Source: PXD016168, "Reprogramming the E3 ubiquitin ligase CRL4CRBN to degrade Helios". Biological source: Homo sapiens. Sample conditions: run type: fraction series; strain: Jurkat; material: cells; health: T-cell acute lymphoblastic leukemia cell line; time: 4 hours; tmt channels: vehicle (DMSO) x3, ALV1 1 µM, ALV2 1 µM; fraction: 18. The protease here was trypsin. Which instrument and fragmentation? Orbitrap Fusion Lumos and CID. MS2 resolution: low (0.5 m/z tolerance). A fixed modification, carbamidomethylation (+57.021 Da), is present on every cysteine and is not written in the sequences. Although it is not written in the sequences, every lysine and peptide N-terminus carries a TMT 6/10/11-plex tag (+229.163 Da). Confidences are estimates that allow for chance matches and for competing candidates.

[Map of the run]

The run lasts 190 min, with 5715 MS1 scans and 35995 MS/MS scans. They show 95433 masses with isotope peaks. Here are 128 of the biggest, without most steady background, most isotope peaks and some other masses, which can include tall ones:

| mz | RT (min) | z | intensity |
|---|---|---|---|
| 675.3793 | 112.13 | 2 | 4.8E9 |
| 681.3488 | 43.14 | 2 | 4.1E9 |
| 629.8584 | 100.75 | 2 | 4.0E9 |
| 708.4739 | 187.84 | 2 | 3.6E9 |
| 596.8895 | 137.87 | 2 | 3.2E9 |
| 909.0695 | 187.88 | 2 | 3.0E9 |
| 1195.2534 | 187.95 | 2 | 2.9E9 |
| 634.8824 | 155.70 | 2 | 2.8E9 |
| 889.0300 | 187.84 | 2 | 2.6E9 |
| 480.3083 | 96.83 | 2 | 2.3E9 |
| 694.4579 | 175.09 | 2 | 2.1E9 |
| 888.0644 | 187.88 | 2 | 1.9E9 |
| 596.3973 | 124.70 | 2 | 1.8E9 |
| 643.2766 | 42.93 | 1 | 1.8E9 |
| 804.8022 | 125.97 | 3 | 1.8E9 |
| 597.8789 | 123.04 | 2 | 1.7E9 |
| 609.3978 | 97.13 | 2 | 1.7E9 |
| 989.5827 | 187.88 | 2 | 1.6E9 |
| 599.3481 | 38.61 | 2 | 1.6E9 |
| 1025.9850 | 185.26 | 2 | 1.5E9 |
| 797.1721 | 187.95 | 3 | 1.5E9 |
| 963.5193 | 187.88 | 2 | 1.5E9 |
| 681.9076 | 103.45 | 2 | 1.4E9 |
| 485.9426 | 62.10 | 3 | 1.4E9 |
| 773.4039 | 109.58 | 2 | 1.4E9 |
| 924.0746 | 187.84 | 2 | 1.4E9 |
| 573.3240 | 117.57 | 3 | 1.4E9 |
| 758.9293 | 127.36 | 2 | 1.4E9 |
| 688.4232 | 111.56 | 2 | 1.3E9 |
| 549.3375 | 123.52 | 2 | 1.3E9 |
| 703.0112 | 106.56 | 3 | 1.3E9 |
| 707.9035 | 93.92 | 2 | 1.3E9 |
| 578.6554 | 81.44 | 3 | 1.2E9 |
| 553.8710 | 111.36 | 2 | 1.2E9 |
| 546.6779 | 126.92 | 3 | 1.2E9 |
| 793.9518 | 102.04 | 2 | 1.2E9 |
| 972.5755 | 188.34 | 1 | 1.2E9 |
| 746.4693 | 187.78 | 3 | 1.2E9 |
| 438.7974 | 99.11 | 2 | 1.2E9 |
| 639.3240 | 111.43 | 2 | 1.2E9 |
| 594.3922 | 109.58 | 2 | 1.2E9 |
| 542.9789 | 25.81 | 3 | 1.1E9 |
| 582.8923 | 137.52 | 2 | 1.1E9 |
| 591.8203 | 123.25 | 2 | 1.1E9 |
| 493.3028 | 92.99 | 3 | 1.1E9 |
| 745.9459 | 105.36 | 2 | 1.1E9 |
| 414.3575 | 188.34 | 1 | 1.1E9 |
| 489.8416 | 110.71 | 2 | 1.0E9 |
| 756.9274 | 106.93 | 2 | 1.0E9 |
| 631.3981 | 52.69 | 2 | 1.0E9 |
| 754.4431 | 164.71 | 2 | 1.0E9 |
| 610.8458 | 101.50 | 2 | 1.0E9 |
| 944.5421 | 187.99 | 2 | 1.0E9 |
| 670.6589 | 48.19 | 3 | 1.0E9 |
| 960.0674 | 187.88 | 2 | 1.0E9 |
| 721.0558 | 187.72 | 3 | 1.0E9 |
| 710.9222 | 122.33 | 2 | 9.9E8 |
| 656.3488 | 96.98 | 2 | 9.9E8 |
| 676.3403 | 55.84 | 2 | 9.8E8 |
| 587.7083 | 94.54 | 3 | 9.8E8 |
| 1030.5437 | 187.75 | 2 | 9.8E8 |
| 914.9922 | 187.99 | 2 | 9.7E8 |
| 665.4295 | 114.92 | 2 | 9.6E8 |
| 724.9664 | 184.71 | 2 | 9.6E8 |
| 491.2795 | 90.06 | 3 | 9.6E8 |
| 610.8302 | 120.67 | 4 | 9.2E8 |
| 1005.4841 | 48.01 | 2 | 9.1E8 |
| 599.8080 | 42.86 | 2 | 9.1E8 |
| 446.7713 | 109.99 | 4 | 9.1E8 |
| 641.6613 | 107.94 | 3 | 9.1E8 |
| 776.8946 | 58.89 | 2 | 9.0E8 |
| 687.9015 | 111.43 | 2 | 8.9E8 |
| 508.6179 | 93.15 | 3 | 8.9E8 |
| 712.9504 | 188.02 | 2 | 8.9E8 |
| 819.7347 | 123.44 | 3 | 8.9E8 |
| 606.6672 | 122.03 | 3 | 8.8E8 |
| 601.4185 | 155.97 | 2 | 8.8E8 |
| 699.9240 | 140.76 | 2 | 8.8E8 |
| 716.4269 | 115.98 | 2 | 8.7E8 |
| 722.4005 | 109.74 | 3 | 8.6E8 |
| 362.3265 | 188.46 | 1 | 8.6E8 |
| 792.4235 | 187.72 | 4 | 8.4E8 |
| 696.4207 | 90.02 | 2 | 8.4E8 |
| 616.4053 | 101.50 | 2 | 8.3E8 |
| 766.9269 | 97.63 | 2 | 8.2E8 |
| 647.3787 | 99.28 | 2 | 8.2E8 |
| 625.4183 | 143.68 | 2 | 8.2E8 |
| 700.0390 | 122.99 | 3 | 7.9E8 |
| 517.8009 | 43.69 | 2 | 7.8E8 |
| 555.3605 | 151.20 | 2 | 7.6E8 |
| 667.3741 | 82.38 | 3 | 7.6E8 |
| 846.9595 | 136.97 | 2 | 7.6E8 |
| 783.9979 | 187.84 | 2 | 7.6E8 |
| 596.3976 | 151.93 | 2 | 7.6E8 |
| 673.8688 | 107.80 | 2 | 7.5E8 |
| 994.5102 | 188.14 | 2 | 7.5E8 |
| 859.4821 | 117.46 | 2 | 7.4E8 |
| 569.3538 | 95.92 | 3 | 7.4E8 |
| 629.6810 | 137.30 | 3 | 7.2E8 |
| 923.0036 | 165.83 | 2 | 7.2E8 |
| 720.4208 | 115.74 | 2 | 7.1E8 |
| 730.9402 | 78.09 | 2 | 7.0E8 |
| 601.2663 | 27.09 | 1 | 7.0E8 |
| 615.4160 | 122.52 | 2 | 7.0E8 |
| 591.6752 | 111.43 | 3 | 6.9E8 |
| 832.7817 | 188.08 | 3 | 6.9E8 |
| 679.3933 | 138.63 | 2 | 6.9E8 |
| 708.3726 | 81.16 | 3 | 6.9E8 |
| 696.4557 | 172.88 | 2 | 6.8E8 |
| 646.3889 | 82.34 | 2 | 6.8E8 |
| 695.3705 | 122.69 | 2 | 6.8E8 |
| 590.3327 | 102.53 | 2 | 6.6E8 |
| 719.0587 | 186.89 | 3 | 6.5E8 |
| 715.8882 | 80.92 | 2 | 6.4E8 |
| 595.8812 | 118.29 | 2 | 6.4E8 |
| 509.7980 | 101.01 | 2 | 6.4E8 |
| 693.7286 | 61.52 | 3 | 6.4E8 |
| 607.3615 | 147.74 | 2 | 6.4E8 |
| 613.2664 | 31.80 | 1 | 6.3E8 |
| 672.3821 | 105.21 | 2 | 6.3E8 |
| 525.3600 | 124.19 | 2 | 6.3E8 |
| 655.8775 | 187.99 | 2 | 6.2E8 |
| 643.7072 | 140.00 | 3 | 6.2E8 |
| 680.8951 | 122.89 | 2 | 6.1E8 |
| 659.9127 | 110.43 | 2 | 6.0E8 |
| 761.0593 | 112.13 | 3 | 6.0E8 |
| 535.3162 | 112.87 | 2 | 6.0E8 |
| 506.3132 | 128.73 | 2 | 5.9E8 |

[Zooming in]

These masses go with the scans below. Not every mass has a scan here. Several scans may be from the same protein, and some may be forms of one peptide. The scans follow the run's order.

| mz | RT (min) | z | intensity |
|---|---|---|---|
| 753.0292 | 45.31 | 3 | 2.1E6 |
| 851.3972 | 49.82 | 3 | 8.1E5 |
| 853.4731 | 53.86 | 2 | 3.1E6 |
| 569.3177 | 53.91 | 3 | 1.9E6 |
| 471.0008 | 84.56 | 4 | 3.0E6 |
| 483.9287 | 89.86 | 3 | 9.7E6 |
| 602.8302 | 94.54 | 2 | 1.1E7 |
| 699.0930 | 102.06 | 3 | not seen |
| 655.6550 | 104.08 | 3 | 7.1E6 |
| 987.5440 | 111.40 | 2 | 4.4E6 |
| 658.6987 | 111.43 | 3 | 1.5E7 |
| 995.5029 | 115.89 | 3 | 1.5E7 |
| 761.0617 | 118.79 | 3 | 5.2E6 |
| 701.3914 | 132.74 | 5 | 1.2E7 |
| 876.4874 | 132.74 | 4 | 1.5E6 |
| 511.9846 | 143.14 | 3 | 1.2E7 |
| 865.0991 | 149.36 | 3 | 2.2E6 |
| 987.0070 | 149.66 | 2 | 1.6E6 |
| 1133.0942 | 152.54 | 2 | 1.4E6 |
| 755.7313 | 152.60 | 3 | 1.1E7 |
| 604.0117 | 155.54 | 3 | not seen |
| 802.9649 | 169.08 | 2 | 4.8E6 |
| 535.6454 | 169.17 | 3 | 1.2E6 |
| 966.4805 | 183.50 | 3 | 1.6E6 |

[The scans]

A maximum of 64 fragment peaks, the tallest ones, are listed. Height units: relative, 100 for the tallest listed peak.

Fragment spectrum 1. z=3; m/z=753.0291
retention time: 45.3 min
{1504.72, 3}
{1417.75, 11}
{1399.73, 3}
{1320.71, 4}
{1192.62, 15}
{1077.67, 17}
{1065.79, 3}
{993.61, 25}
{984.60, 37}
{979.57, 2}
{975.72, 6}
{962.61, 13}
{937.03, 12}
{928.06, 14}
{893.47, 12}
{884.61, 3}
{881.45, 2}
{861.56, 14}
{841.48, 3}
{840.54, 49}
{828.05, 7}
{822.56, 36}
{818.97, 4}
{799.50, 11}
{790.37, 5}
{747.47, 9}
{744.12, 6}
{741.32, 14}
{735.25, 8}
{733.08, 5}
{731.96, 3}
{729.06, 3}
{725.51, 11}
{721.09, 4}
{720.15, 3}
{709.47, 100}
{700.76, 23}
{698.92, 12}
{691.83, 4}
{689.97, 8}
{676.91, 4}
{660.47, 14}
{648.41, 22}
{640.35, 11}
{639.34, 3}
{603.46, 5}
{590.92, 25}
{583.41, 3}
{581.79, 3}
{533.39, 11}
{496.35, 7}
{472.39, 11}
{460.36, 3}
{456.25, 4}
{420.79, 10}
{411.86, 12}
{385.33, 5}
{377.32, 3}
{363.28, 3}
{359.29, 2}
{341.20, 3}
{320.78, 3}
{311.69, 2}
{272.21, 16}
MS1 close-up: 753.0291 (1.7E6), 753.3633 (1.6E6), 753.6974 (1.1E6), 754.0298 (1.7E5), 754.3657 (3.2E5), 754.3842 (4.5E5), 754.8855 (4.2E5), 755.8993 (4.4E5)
Ion assignments: 272.21 = y2, 385.33 = y3, 472.39 = y4, 603.46 = y5, 660.47 = y6, 747.47 = y7, 861.56 = y8, 962.61 = y9, 1077.67 = y10, 1192.62 = y11, 1320.71 = y12, 1417.75 = y13, 709.47 = y13^2+, 1504.72 = y14, 881.45 = y17^2+, 359.29 = b1, 496.35 = b2, 583.41 = b3, 640.35 = b4, 320.78 = b4^2+, 377.32 = b5^2+, 840.54 = b6, 420.79 = b6^2+, 1065.79 = b8, 533.39 = b8^2+, 590.92 = b9^2+, 648.41 = b10^2+, 698.92 = b11^2+, 799.50 = b13^2+, 828.05 = b14^2+, 893.47 = b15^2+, 937.03 = b16^2+, 993.61 = b17^2+, 1399.73 = y13-H2O, 744.12 = y14-H2O^2+, 822.56 = b6-H2O, 411.86 = b6-H2O^2+, 689.97 = b11-H2O^2+, 818.97 = b14-H2O^2+, 884.61 = b15-H2O^2+, 928.06 = b16-H2O^2+, 984.60 = b17-H2O^2+, 725.51 = a5, 841.48 = b6 isotope
Peptide: EHSGLSPQDDTNSGMSIPR
Confidence: near certain, 99%

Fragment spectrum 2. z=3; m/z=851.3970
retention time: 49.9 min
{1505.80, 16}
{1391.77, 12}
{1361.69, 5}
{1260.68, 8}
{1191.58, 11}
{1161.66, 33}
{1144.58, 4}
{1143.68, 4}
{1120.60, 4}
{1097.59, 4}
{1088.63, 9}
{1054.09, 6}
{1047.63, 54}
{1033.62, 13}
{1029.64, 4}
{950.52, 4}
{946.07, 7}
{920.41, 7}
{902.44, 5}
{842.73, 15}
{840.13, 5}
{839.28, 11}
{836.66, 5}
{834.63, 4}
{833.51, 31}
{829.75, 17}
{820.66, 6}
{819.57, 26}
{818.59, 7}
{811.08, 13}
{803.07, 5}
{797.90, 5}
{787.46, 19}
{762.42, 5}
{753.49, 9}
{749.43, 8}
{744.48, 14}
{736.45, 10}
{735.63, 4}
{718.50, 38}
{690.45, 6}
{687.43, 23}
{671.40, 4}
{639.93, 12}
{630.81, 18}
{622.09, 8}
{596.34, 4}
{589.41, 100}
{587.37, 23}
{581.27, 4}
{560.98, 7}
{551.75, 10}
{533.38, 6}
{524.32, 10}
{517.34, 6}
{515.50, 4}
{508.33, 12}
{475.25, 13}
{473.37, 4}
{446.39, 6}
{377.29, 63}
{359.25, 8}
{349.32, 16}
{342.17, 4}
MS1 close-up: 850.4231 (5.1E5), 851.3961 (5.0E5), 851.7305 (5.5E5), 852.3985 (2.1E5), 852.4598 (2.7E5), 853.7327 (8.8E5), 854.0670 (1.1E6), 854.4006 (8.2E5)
Ion assignments: 446.39 = y4, 533.38 = y5, 749.43 = y7, 950.52 = y9, 1047.63 = y10, 524.32 = y10^2+, 1161.66 = y11, 1361.69 = y13, 762.42 = b4, 819.57 = b5, 920.41 = b6, 1033.62 = b7, 1120.60 = b8, 1191.58 = b9, 639.93 = b10^2+, 1391.77 = b11, 1505.80 = b12, 753.49 = b12^2+, 946.07 = b16^2+, 1054.09 = b18^2+, 1029.64 = y10-H2O, 1143.68 = y11-H2O, 1144.58 = y11-NH3, 1260.68 = b10-H2O, 687.43 = b11-H2O^2+, 836.66 = b14-H2O^2+, 744.48 = b4-H2O or b12-H2O^2+, 1088.63 = b19-H2O^2+ or y21-H2O^2+, 820.66 = b5 isotope
Peptide: ECDQGTLSASLNPSNSESSPSR
Confidence: near certain, 99%

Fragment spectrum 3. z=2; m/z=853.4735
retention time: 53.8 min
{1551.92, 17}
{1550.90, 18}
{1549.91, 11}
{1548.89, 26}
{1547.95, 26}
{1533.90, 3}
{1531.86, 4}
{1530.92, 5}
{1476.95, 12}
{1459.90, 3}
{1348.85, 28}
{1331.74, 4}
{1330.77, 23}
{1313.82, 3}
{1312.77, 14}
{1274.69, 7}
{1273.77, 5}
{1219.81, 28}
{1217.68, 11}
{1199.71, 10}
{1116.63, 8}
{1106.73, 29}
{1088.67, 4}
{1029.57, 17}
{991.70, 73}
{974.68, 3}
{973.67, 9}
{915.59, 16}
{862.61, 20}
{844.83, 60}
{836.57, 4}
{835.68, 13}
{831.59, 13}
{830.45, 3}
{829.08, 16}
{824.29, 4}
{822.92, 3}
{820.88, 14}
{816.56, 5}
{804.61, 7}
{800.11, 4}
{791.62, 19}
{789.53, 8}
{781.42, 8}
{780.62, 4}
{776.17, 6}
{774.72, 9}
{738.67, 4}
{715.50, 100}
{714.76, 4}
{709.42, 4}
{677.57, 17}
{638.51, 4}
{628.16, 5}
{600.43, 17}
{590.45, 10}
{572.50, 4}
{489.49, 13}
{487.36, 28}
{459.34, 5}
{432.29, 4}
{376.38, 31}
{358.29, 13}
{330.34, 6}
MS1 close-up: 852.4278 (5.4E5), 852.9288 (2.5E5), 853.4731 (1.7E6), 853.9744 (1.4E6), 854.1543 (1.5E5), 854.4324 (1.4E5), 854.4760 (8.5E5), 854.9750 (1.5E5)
Ion assignments: 376.38 = y1, 489.49 = y2, 590.45 = y3, 677.57 = y4, 791.62 = y5, 862.61 = y6, 991.70 = y7, 1106.73 = y8, 1219.81 = y9, 1348.85 = y10, 358.29 = b1, 487.36 = b2, 600.43 = b3, 715.50 = b4, 915.59 = b6, 1029.57 = b7, 1116.63 = b8, 1217.68 = b9, 1330.77 = b10, 973.67 = y7-H2O, 1199.71 = b9-H2O, 1312.77 = b10-H2O, 330.34 = a1, 459.34 = a2, 816.56 = a5, 844.83 = precursor-H2O^2+
Peptide: QELDEANSTIK
Confidence: near certain, 99%

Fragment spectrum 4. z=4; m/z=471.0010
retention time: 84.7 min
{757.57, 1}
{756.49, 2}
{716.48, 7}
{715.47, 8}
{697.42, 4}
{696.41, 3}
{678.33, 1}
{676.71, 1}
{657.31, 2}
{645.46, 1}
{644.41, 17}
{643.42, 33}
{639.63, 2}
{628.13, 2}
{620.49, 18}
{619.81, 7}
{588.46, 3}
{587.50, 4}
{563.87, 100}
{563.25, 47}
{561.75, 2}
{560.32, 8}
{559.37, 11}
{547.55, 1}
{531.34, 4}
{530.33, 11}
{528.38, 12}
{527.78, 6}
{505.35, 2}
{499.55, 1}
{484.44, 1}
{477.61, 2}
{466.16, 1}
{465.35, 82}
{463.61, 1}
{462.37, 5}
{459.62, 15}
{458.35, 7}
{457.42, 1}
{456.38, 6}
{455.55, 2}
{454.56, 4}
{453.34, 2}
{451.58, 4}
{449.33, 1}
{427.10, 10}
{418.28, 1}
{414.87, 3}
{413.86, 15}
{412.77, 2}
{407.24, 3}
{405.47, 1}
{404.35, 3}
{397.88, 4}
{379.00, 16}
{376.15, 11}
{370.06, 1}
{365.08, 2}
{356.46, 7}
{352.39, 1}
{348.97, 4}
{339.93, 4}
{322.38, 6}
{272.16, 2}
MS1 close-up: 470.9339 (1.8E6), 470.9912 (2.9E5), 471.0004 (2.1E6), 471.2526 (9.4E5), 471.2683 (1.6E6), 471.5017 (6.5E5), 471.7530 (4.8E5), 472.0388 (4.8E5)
Ion assignments: 528.38 = y4, 527.78 = y8^2+, 563.25 = y9^2+, 376.15 = y9^3+, 619.81 = y10^2+, 413.86 = y10^3+, 530.33 = b3, 643.42 = b4, 379.00 = b5^2+, 531.34 = b3 isotope, 644.41 = b4 isotope
Peptide: EGNLIAIFHEEHSR
Confidence: near certain, 98%

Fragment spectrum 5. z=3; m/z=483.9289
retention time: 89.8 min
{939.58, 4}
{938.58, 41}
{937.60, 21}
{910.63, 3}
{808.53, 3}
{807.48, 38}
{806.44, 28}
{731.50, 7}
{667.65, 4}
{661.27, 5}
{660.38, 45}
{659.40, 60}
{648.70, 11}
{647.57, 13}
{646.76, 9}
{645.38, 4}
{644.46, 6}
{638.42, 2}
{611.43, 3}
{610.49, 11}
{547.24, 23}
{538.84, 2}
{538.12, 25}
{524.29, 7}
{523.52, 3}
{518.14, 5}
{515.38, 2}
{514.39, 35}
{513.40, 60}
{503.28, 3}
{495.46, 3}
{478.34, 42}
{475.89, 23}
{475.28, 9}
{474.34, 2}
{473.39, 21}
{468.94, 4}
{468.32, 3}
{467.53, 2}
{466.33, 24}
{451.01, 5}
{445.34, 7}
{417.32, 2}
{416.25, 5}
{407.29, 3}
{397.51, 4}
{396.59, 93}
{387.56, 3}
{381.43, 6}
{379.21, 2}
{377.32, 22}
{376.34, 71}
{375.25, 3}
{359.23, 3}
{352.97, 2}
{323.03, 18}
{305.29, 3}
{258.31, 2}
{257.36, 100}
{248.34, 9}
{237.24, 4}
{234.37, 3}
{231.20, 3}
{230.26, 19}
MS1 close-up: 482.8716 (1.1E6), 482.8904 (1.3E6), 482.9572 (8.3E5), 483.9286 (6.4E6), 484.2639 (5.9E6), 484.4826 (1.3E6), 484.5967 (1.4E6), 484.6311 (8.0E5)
Ion assignments: 376.34 = y1, 513.40 = y2, 257.36 = y2^2+, 644.46 = y3, 323.03 = y3^2+, 396.59 = y4^2+, 416.25 = b1, 659.40 = b4, 806.44 = b5, 937.60 = b6, 538.12 = b7^2+, 473.39 = y6-H2O^2+, 478.34 = precursor-H2O^3+, 377.32 = y1 isotope
Peptide: WAGDFMHK
Confidence: near certain, 98%

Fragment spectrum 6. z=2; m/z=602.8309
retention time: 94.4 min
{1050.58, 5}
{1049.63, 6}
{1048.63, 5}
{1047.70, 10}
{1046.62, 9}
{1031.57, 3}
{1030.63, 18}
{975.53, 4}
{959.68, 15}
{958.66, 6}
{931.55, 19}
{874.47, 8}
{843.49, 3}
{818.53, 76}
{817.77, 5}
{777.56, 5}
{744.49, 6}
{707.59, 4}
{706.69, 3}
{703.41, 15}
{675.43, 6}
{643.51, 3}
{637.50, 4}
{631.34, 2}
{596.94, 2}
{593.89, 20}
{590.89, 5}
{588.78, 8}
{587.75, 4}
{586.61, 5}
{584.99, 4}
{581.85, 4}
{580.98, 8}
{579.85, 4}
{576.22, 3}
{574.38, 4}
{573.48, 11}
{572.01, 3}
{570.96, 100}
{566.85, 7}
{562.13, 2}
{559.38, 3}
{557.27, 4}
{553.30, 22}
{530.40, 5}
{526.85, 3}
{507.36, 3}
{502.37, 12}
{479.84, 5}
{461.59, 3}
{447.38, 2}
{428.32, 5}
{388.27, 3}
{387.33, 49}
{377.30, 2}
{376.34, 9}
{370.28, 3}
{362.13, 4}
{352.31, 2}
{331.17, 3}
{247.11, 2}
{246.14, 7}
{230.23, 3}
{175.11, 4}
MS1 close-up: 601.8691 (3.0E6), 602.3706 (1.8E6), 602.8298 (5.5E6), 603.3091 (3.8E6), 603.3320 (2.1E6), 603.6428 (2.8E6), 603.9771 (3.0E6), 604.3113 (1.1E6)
Ion assignments: 175.11 = y1, 387.33 = y3, 502.37 = y4, 631.34 = y5, 874.47 = y7, 574.38 = b3, 703.41 = b4, 818.53 = b5, 931.55 = b6, 1030.63 = b7, 675.43 = a4, 593.89 = precursor-H2O^2+, 1031.57 = b7 isotope
Peptide: TGWEDLVR
Confidence: near certain, 99%

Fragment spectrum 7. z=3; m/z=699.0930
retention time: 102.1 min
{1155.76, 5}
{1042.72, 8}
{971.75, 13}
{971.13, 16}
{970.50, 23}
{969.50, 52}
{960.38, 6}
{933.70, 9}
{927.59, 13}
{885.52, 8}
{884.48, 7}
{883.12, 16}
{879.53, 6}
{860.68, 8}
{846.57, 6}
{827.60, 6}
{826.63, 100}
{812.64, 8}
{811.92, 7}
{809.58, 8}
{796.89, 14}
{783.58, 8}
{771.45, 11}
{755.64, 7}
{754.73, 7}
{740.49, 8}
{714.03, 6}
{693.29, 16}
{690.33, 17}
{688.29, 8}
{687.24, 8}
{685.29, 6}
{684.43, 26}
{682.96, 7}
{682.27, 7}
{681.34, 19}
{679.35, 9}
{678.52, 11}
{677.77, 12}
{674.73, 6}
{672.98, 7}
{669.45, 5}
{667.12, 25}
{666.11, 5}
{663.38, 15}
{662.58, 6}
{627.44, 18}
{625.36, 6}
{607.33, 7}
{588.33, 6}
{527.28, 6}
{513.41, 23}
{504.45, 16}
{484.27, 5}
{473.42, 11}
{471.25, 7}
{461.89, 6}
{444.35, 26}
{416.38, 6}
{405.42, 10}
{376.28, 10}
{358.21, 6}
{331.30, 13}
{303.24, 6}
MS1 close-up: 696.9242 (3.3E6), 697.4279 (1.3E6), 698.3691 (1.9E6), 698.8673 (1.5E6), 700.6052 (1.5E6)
Ion assignments: 376.28 = y1, 473.42 = y2, 783.58 = y5, 884.48 = y6, 971.75 = y7, 1042.72 = y8, 1155.76 = y9, 678.52 = y11^2+, 714.03 = y12^2+, 826.63 = y14^2+, 883.12 = y15^2+, 331.30 = b1, 444.35 = b2, 669.45 = b4, 740.49 = b5, 860.68 = b15^2+, 809.58 = b6-H2O, 303.24 = a1, 416.38 = a2, 693.29 = precursor-H2O^3+
Peptide: TLPQASLLASTGPRPK
Confidence: near certain, 99%

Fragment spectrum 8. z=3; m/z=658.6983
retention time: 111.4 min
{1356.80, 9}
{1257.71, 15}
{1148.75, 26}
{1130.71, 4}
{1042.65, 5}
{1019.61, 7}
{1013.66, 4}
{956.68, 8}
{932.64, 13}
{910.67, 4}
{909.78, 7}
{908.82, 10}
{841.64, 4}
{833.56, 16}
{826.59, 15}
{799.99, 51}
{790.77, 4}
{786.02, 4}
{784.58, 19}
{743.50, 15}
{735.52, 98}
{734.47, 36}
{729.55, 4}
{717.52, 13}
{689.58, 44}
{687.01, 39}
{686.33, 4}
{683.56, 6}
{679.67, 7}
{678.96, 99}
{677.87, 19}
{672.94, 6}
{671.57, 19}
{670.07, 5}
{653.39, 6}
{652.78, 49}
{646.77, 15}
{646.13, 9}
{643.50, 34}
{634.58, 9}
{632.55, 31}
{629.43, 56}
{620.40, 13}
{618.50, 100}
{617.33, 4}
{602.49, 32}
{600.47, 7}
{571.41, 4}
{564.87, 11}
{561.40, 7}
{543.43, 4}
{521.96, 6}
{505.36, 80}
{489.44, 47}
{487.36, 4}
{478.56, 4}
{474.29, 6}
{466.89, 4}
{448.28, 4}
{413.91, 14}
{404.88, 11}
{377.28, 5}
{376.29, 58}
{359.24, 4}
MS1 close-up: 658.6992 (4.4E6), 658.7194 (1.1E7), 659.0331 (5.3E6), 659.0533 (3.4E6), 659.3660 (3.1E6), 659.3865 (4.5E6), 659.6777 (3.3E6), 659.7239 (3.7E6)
Ion assignments: 376.29 = y1, 505.36 = y2, 618.50 = y3, 717.52 = y4, 543.43 = b3, 671.57 = b4, 784.58 = b5, 841.64 = b6, 956.68 = b7, 1013.66 = b8, 564.87 = b9^2+, 1257.71 = b10, 629.43 = b10^2+, 1356.80 = b11, 678.96 = b11^2+, 735.52 = b12^2+, 799.99 = b13^2+, 487.36 = y2-H2O, 600.47 = y3-H2O, 620.40 = b10-H2O^2+, 670.07 = b11-H2O^2+, 643.50 = a4 or y10-H2O^2+, 377.28 = y1 isotope
Peptide: IAEQLGDGDEVIEK
Confidence: near certain, 99%

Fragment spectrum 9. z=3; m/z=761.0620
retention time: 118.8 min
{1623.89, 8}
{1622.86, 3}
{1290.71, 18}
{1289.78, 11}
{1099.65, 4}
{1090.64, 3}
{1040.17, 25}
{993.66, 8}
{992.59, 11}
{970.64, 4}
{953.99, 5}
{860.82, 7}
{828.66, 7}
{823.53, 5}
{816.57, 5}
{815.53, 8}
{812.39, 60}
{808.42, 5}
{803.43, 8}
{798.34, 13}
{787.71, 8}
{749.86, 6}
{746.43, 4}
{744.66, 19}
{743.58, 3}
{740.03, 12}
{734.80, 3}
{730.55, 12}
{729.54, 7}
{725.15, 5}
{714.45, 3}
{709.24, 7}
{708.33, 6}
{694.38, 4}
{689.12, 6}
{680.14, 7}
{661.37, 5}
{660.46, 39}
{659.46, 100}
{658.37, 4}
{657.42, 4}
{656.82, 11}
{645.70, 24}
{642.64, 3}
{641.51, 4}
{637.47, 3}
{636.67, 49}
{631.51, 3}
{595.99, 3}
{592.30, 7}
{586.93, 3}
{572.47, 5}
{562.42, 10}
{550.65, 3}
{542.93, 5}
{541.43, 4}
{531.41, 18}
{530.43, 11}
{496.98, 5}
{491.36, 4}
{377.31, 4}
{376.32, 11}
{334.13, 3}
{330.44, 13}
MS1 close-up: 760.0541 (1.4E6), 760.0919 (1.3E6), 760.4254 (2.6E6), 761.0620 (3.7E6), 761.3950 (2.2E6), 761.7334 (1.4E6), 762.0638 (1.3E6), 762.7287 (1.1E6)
Ion assignments: 376.32 = y1, 491.36 = y2, 562.42 = y3, 659.46 = y4, 330.44 = y4^2+, 992.59 = y7, 496.98 = y7^2+, 572.47 = b4, 815.53 = b6, 595.99 = b10^2+, 1289.78 = b11, 645.70 = b11^2+, 689.12 = b12^2+, 1622.86 = b14, 812.39 = b14^2+, 641.51 = y4-H2O, 586.93 = b10-H2O^2+, 636.67 = b11-H2O^2+, 377.31 = y1 isotope, 660.46 = y4 isotope, 816.57 = b6 isotope, 993.66 = y7 isotope
Peptide: LTGAGWGGCTVSM[Oxidation]VPADK
Confidence: very likely, 90%

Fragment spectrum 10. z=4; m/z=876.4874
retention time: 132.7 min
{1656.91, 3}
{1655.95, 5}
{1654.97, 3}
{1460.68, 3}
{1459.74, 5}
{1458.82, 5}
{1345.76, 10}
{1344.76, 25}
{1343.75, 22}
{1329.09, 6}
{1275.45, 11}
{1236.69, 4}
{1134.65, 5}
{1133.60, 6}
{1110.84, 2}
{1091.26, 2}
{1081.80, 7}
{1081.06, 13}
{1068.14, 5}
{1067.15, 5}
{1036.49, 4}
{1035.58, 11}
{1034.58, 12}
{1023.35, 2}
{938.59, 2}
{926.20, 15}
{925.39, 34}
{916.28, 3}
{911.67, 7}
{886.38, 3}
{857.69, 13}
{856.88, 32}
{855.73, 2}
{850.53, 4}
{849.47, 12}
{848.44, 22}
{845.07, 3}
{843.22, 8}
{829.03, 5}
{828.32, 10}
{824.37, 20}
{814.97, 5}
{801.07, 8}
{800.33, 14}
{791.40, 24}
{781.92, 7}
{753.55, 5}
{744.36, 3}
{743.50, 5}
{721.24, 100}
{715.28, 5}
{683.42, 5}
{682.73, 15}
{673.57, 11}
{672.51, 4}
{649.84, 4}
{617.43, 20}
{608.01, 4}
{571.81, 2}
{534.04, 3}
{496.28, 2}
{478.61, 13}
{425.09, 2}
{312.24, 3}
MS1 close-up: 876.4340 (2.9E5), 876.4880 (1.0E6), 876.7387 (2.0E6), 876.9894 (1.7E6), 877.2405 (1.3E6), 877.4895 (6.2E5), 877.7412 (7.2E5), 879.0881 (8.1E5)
Ion assignments: 848.44 = y7, 1034.58 = y9, 1133.60 = y10, 1343.75 = y12, 672.51 = y12^2+, 1458.82 = y13, 1654.97 = y15, 828.32 = y15^2+, 673.57 = y18^3+, 478.61 = b4^2+, 608.01 = b7^2+, 800.33 = b11^2+, 856.88 = b12^2+, 925.39 = b13^2+, 1023.35 = b15^2+, 682.73 = b15^3+, 1081.06 = b16^2+, 721.24 = b16^3+, 938.59 = b4-NH3, 1655.95 = b27-H2O^2+, 849.47 = y7 isotope, 1134.65 = y10 isotope, 1459.74 = y13 isotope
Peptide: RKPDGTTTLGLLHPVDPIVGEPGYCPVR
Confidence: near certain, 99%

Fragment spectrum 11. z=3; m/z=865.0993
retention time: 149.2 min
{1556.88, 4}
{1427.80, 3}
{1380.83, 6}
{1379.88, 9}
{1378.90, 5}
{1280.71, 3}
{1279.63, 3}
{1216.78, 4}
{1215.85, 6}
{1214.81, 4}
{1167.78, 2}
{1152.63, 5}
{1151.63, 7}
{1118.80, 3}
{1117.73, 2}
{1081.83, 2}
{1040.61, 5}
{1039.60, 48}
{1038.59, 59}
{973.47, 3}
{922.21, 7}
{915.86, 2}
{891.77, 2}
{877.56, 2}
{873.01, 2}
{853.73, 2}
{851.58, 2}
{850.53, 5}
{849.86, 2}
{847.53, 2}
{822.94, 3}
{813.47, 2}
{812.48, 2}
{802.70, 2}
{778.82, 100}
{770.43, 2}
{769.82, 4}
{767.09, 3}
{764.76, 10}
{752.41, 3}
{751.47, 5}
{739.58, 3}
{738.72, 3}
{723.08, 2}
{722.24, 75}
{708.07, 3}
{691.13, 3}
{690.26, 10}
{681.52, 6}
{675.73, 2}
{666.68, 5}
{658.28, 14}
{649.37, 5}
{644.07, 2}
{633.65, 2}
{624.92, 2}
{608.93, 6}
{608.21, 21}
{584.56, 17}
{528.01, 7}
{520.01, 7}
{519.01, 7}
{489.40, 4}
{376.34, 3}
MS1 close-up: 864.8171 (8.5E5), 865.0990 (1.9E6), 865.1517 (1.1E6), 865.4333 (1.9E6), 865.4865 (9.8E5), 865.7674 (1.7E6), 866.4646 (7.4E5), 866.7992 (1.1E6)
Ion assignments: 649.37 = y6, 812.48 = y7, 1038.59 = y9, 520.01 = y9^2+, 1151.63 = y10, 1279.63 = y11, 1118.80 = y19^2+, 681.52 = b3, 528.01 = b7^2+, 1167.78 = b8, 584.56 = b8^2+, 658.28 = b9^2+, 722.24 = b10^2+, 778.82 = b11^2+, 751.47 = b4-NH3, 752.41 = b4-NH3 isotope, 1039.60 = y9 isotope, 1152.63 = y10 isotope
Peptide: QWHSQSALFQIPEYSMGQAR
Confidence: near certain, 99%

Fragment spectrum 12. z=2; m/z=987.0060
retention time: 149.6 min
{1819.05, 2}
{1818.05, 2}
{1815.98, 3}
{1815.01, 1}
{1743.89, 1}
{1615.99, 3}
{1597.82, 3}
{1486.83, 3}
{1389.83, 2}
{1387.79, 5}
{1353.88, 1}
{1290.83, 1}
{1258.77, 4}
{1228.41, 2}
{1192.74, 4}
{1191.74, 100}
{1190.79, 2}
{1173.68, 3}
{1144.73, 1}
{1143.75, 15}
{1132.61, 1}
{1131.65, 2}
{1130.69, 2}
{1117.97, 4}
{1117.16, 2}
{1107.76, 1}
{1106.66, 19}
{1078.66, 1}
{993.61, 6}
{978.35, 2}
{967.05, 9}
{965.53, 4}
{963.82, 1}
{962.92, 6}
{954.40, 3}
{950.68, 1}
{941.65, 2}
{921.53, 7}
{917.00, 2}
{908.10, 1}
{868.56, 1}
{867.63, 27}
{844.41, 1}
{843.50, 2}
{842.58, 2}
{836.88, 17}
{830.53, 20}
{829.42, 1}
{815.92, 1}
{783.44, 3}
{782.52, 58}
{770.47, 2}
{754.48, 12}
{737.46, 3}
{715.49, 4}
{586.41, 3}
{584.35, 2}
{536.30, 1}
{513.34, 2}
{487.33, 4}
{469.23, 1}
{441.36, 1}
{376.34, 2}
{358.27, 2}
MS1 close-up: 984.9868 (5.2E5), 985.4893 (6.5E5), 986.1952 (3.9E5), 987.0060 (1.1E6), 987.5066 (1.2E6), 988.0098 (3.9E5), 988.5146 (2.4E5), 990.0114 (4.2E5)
Ion assignments: 376.34 = y1, 770.47 = y4, 867.63 = y5, 1143.75 = y7, 1258.77 = y8, 1387.79 = y9, 1486.83 = y10, 1615.99 = y11, 487.33 = b2, 586.41 = b3, 715.49 = b4, 830.53 = b5, 993.61 = b6, 1106.66 = b7, 1597.82 = b11, 965.53 = a6, 978.35 = precursor-H2O^2+, 868.56 = y5 isotope, 1107.76 = b7 isotope, 1144.73 = y7 isotope
Peptide: QEVEDYLPSFCK
Confidence: near certain, 99%

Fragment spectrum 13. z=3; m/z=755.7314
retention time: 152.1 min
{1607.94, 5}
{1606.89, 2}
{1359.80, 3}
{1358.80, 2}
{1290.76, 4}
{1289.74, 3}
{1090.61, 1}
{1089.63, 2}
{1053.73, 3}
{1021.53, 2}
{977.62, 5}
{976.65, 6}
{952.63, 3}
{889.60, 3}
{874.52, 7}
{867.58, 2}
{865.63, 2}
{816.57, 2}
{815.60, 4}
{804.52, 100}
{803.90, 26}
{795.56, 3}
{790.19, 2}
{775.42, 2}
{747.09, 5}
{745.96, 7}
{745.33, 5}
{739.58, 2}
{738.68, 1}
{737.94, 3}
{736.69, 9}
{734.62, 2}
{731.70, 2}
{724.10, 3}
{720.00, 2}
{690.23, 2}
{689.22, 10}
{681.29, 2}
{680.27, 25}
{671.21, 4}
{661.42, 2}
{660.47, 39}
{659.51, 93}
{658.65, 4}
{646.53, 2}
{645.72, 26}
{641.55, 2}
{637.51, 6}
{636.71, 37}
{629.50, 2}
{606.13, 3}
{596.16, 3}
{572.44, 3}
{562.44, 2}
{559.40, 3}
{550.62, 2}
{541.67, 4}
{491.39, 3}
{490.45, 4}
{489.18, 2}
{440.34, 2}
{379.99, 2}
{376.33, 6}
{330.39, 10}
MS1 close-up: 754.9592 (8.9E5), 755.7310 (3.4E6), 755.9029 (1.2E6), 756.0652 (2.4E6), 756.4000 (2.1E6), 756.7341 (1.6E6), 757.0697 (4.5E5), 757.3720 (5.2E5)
Compared with scan 9, this peptide measures about 15.99 Da lighter. Recurring here: scan 9's b10^2+, b11, b11^2+, b12^2+, y1, y3, y4 and y4^2+. Shifted by that mass, divided by the ion's charge: scan 9's b14 to 1606.89, b14^2+ to 803.90, y7 to 976.65.
Ion assignments: 376.33 = y1, 562.44 = y3, 659.51 = y4, 330.39 = y4^2+, 889.60 = y6, 976.65 = y7, 572.44 = b4, 629.50 = b5, 815.60 = b6, 1089.63 = b9, 596.16 = b10^2+, 1289.74 = b11, 645.72 = b11^2+, 689.22 = b12^2+, 1606.89 = b14, 803.90 = b14^2+, 636.71 = b11-H2O^2+, 680.27 = b12-H2O^2+, 660.47 = y4 isotope, 816.57 = b6 isotope, 1090.61 = b9 isotope
Peptide: LTGAGWGGCTVSMVPADK
Confidence: near certain, 99%

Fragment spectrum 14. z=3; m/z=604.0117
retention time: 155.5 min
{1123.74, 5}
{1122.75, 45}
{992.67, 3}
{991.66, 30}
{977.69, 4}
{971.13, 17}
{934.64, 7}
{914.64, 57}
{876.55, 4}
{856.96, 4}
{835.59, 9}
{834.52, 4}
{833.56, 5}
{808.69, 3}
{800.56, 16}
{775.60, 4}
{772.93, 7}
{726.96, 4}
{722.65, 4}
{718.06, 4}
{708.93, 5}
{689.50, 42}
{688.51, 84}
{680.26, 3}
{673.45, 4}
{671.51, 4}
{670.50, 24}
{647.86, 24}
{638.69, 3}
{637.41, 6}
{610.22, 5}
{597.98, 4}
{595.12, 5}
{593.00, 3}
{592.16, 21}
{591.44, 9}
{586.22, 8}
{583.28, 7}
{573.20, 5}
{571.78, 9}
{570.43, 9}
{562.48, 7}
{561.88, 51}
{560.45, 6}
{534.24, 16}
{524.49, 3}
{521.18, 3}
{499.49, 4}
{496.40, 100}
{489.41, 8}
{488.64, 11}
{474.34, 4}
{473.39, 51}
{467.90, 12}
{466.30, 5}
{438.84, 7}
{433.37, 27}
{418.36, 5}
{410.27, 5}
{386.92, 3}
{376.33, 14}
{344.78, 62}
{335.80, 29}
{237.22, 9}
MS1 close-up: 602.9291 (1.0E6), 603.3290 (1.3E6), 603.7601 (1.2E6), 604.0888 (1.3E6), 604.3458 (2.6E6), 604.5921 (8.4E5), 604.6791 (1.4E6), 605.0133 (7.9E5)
Ion assignments: 376.33 = y1, 433.37 = y2, 591.44 = y4, 688.51 = y5, 344.78 = y5^2+, 410.27 = y6^2+, 876.55 = y7, 438.84 = y7^2+, 488.64 = y8^2+, 835.59 = b5, 934.64 = b6, 467.90 = b6^2+, 991.66 = b7, 496.40 = b7^2+, 1122.75 = b8, 561.88 = b8^2+, 718.06 = b12^2+, 670.50 = y5-H2O, 708.93 = b12-H2O^2+, 992.67 = b7 isotope, 1123.74 = b8 isotope
Peptide: DYTLIVGMPGTGK
Confidence: near certain, 99%

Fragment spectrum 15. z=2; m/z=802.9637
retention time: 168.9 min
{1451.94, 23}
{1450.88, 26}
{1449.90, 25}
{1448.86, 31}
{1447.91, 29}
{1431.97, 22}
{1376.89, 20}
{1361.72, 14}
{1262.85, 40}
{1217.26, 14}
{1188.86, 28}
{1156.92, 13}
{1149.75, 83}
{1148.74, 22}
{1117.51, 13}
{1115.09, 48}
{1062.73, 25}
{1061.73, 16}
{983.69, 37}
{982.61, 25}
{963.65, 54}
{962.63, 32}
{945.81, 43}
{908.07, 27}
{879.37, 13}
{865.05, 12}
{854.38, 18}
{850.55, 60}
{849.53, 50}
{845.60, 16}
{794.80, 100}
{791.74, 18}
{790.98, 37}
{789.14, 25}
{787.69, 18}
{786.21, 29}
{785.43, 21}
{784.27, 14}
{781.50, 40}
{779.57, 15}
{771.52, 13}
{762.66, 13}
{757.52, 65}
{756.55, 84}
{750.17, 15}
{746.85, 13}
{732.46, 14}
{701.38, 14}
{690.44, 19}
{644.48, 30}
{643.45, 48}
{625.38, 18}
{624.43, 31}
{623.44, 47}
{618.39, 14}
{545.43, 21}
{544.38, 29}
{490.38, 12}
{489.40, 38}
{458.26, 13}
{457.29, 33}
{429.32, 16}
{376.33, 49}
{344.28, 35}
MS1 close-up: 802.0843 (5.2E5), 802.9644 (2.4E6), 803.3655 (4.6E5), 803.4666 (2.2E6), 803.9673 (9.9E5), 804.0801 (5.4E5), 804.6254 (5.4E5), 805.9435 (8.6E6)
Ion assignments: 623.44 = y5, 849.53 = y7, 962.63 = y8, 1061.73 = y9, 1148.74 = y10, 344.28 = b1, 457.29 = b2, 544.38 = b3, 643.45 = b4, 756.55 = b5, 982.61 = b7, 429.32 = a2, 458.26 = b2 isotope
Peptide: NLSVLPESTLFR
Confidence: near certain, 99%

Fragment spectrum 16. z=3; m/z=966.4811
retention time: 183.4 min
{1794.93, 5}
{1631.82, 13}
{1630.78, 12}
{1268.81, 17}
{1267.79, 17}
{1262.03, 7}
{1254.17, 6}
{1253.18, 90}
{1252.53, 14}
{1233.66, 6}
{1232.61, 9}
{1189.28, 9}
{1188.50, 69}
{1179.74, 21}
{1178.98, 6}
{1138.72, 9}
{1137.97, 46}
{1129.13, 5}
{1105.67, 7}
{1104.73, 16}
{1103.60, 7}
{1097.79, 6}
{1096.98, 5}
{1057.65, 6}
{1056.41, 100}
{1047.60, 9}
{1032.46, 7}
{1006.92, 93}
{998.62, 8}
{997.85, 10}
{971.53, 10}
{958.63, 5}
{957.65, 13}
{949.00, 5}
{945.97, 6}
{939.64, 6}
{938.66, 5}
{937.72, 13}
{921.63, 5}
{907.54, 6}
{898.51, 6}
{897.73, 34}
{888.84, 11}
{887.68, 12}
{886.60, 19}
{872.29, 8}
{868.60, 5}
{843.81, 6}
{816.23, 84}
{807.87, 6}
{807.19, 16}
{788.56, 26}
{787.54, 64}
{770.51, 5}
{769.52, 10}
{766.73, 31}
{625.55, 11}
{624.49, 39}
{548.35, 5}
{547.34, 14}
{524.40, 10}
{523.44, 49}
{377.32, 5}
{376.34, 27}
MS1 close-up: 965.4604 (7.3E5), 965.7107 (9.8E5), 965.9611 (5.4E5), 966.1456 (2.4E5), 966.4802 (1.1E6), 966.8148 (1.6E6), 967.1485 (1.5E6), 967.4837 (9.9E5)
Ion assignments: 376.34 = y1, 523.44 = y2, 624.49 = y3, 787.54 = y4, 886.60 = y5, 957.65 = y6, 1104.73 = y7, 1267.79 = y8, 1794.93 = y13, 547.34 = b3, 1032.46 = b8, 1103.60 = b9, 1232.61 = b10, 766.73 = b13^2+, 1630.78 = b14, 816.23 = b14^2+, 897.73 = b15^2+, 1006.92 = b17^2+, 1056.41 = b18^2+, 1137.97 = b19^2+, 1188.50 = b20^2+, 769.52 = y4-H2O, 868.60 = y5-H2O, 939.64 = y6-H2O, 807.19 = b14-H2O^2+, 997.85 = y15^2+ or b17-H2O^2+, 377.32 = y1 isotope, 524.40 = y2 isotope, 548.35 = b3 isotope, 625.55 = y3 isotope, 788.56 = y4 isotope, 887.68 = y5 isotope, 958.63 = y6 isotope, 1105.67 = y7 isotope, 1233.66 = b10 isotope, 1268.81 = y8 isotope, 1631.82 = b14 isotope
Peptide: STEPDGSEAEGNQVYFAVYTFK
Confidence: near certain, 99%

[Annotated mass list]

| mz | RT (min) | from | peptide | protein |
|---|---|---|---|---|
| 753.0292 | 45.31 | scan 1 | EHSGLSPQDDTNSGMSIPR | NCOA1 |
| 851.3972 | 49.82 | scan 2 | ECDQGTLSASLNPSNSESSPSR | DNMBP |
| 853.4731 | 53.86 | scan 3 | QELDEANSTIK | UNK |
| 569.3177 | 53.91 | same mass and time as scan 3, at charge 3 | QELDEANSTIK | UNK |
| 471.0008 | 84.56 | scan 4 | EGNLIAIFHEEHSR | DNMBP |
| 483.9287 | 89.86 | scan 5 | WAGDFMHK | DNA2 |
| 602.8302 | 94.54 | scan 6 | TGWEDLVR | NCOA1 |
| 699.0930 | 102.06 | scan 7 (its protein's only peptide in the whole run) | TLPQASLLASTGPRPK | SNAPC4 (rests on one peptide) |
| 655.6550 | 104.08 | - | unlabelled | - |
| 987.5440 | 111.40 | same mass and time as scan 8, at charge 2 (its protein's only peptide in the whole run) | IAEQLGDGDEVIEK | PMM1 (rests on one peptide) |
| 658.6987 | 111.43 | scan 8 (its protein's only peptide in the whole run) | IAEQLGDGDEVIEK | PMM1 (rests on one peptide) |
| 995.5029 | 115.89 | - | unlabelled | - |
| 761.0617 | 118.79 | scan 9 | LTGAGWGGCTVSM[Oxidation]VPADK | GALK2 |
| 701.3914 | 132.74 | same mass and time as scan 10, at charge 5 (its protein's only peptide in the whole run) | RKPDGTTTLGLLHPVDPIVGEPGYCPVR | BRD7 (rests on one peptide) |
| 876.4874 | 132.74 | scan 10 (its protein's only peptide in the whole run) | RKPDGTTTLGLLHPVDPIVGEPGYCPVR | BRD7 (rests on one peptide) |
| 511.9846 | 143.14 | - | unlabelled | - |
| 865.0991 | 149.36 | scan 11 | QWHSQSALFQIPEYSMGQAR | DNMBP |
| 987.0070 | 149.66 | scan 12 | QEVEDYLPSFCK | DNA2 |
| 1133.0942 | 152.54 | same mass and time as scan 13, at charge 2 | LTGAGWGGCTVSMVPADK | GALK2 |
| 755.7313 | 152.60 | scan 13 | LTGAGWGGCTVSMVPADK | GALK2 |
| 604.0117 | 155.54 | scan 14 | DYTLIVGMPGTGK | DNA2 |
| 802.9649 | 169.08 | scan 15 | NLSVLPESTLFR | DNA2 |
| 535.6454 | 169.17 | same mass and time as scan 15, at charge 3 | NLSVLPESTLFR | DNA2 |
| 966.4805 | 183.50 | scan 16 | STEPDGSEAEGNQVYFAVYTFK | DNMBP |

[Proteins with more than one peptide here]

- Scans 1 and 6: 2 peptides of Nuclear receptor coactivator 1 (NCOA1, Q15788). These scans cover residues 286-293 and 367-385 of its 1441 residues.
- Scans 2, 4, 11 and 16: 4 peptides of Dynamin-binding protein (DNMBP, Q6XZF7). These scans cover residues 132-151, 1214-1227, 1412-1433 and 1504-1525 of its 1577 residues.
- Scans 5, 12, 14 and 15: 4 peptides of DNA replication ATP-dependent helicase/nuclease DNA2 (DNA2, P51530). These scans cover residues 208-227, 550-561 and 642-654 of its 1060 residues.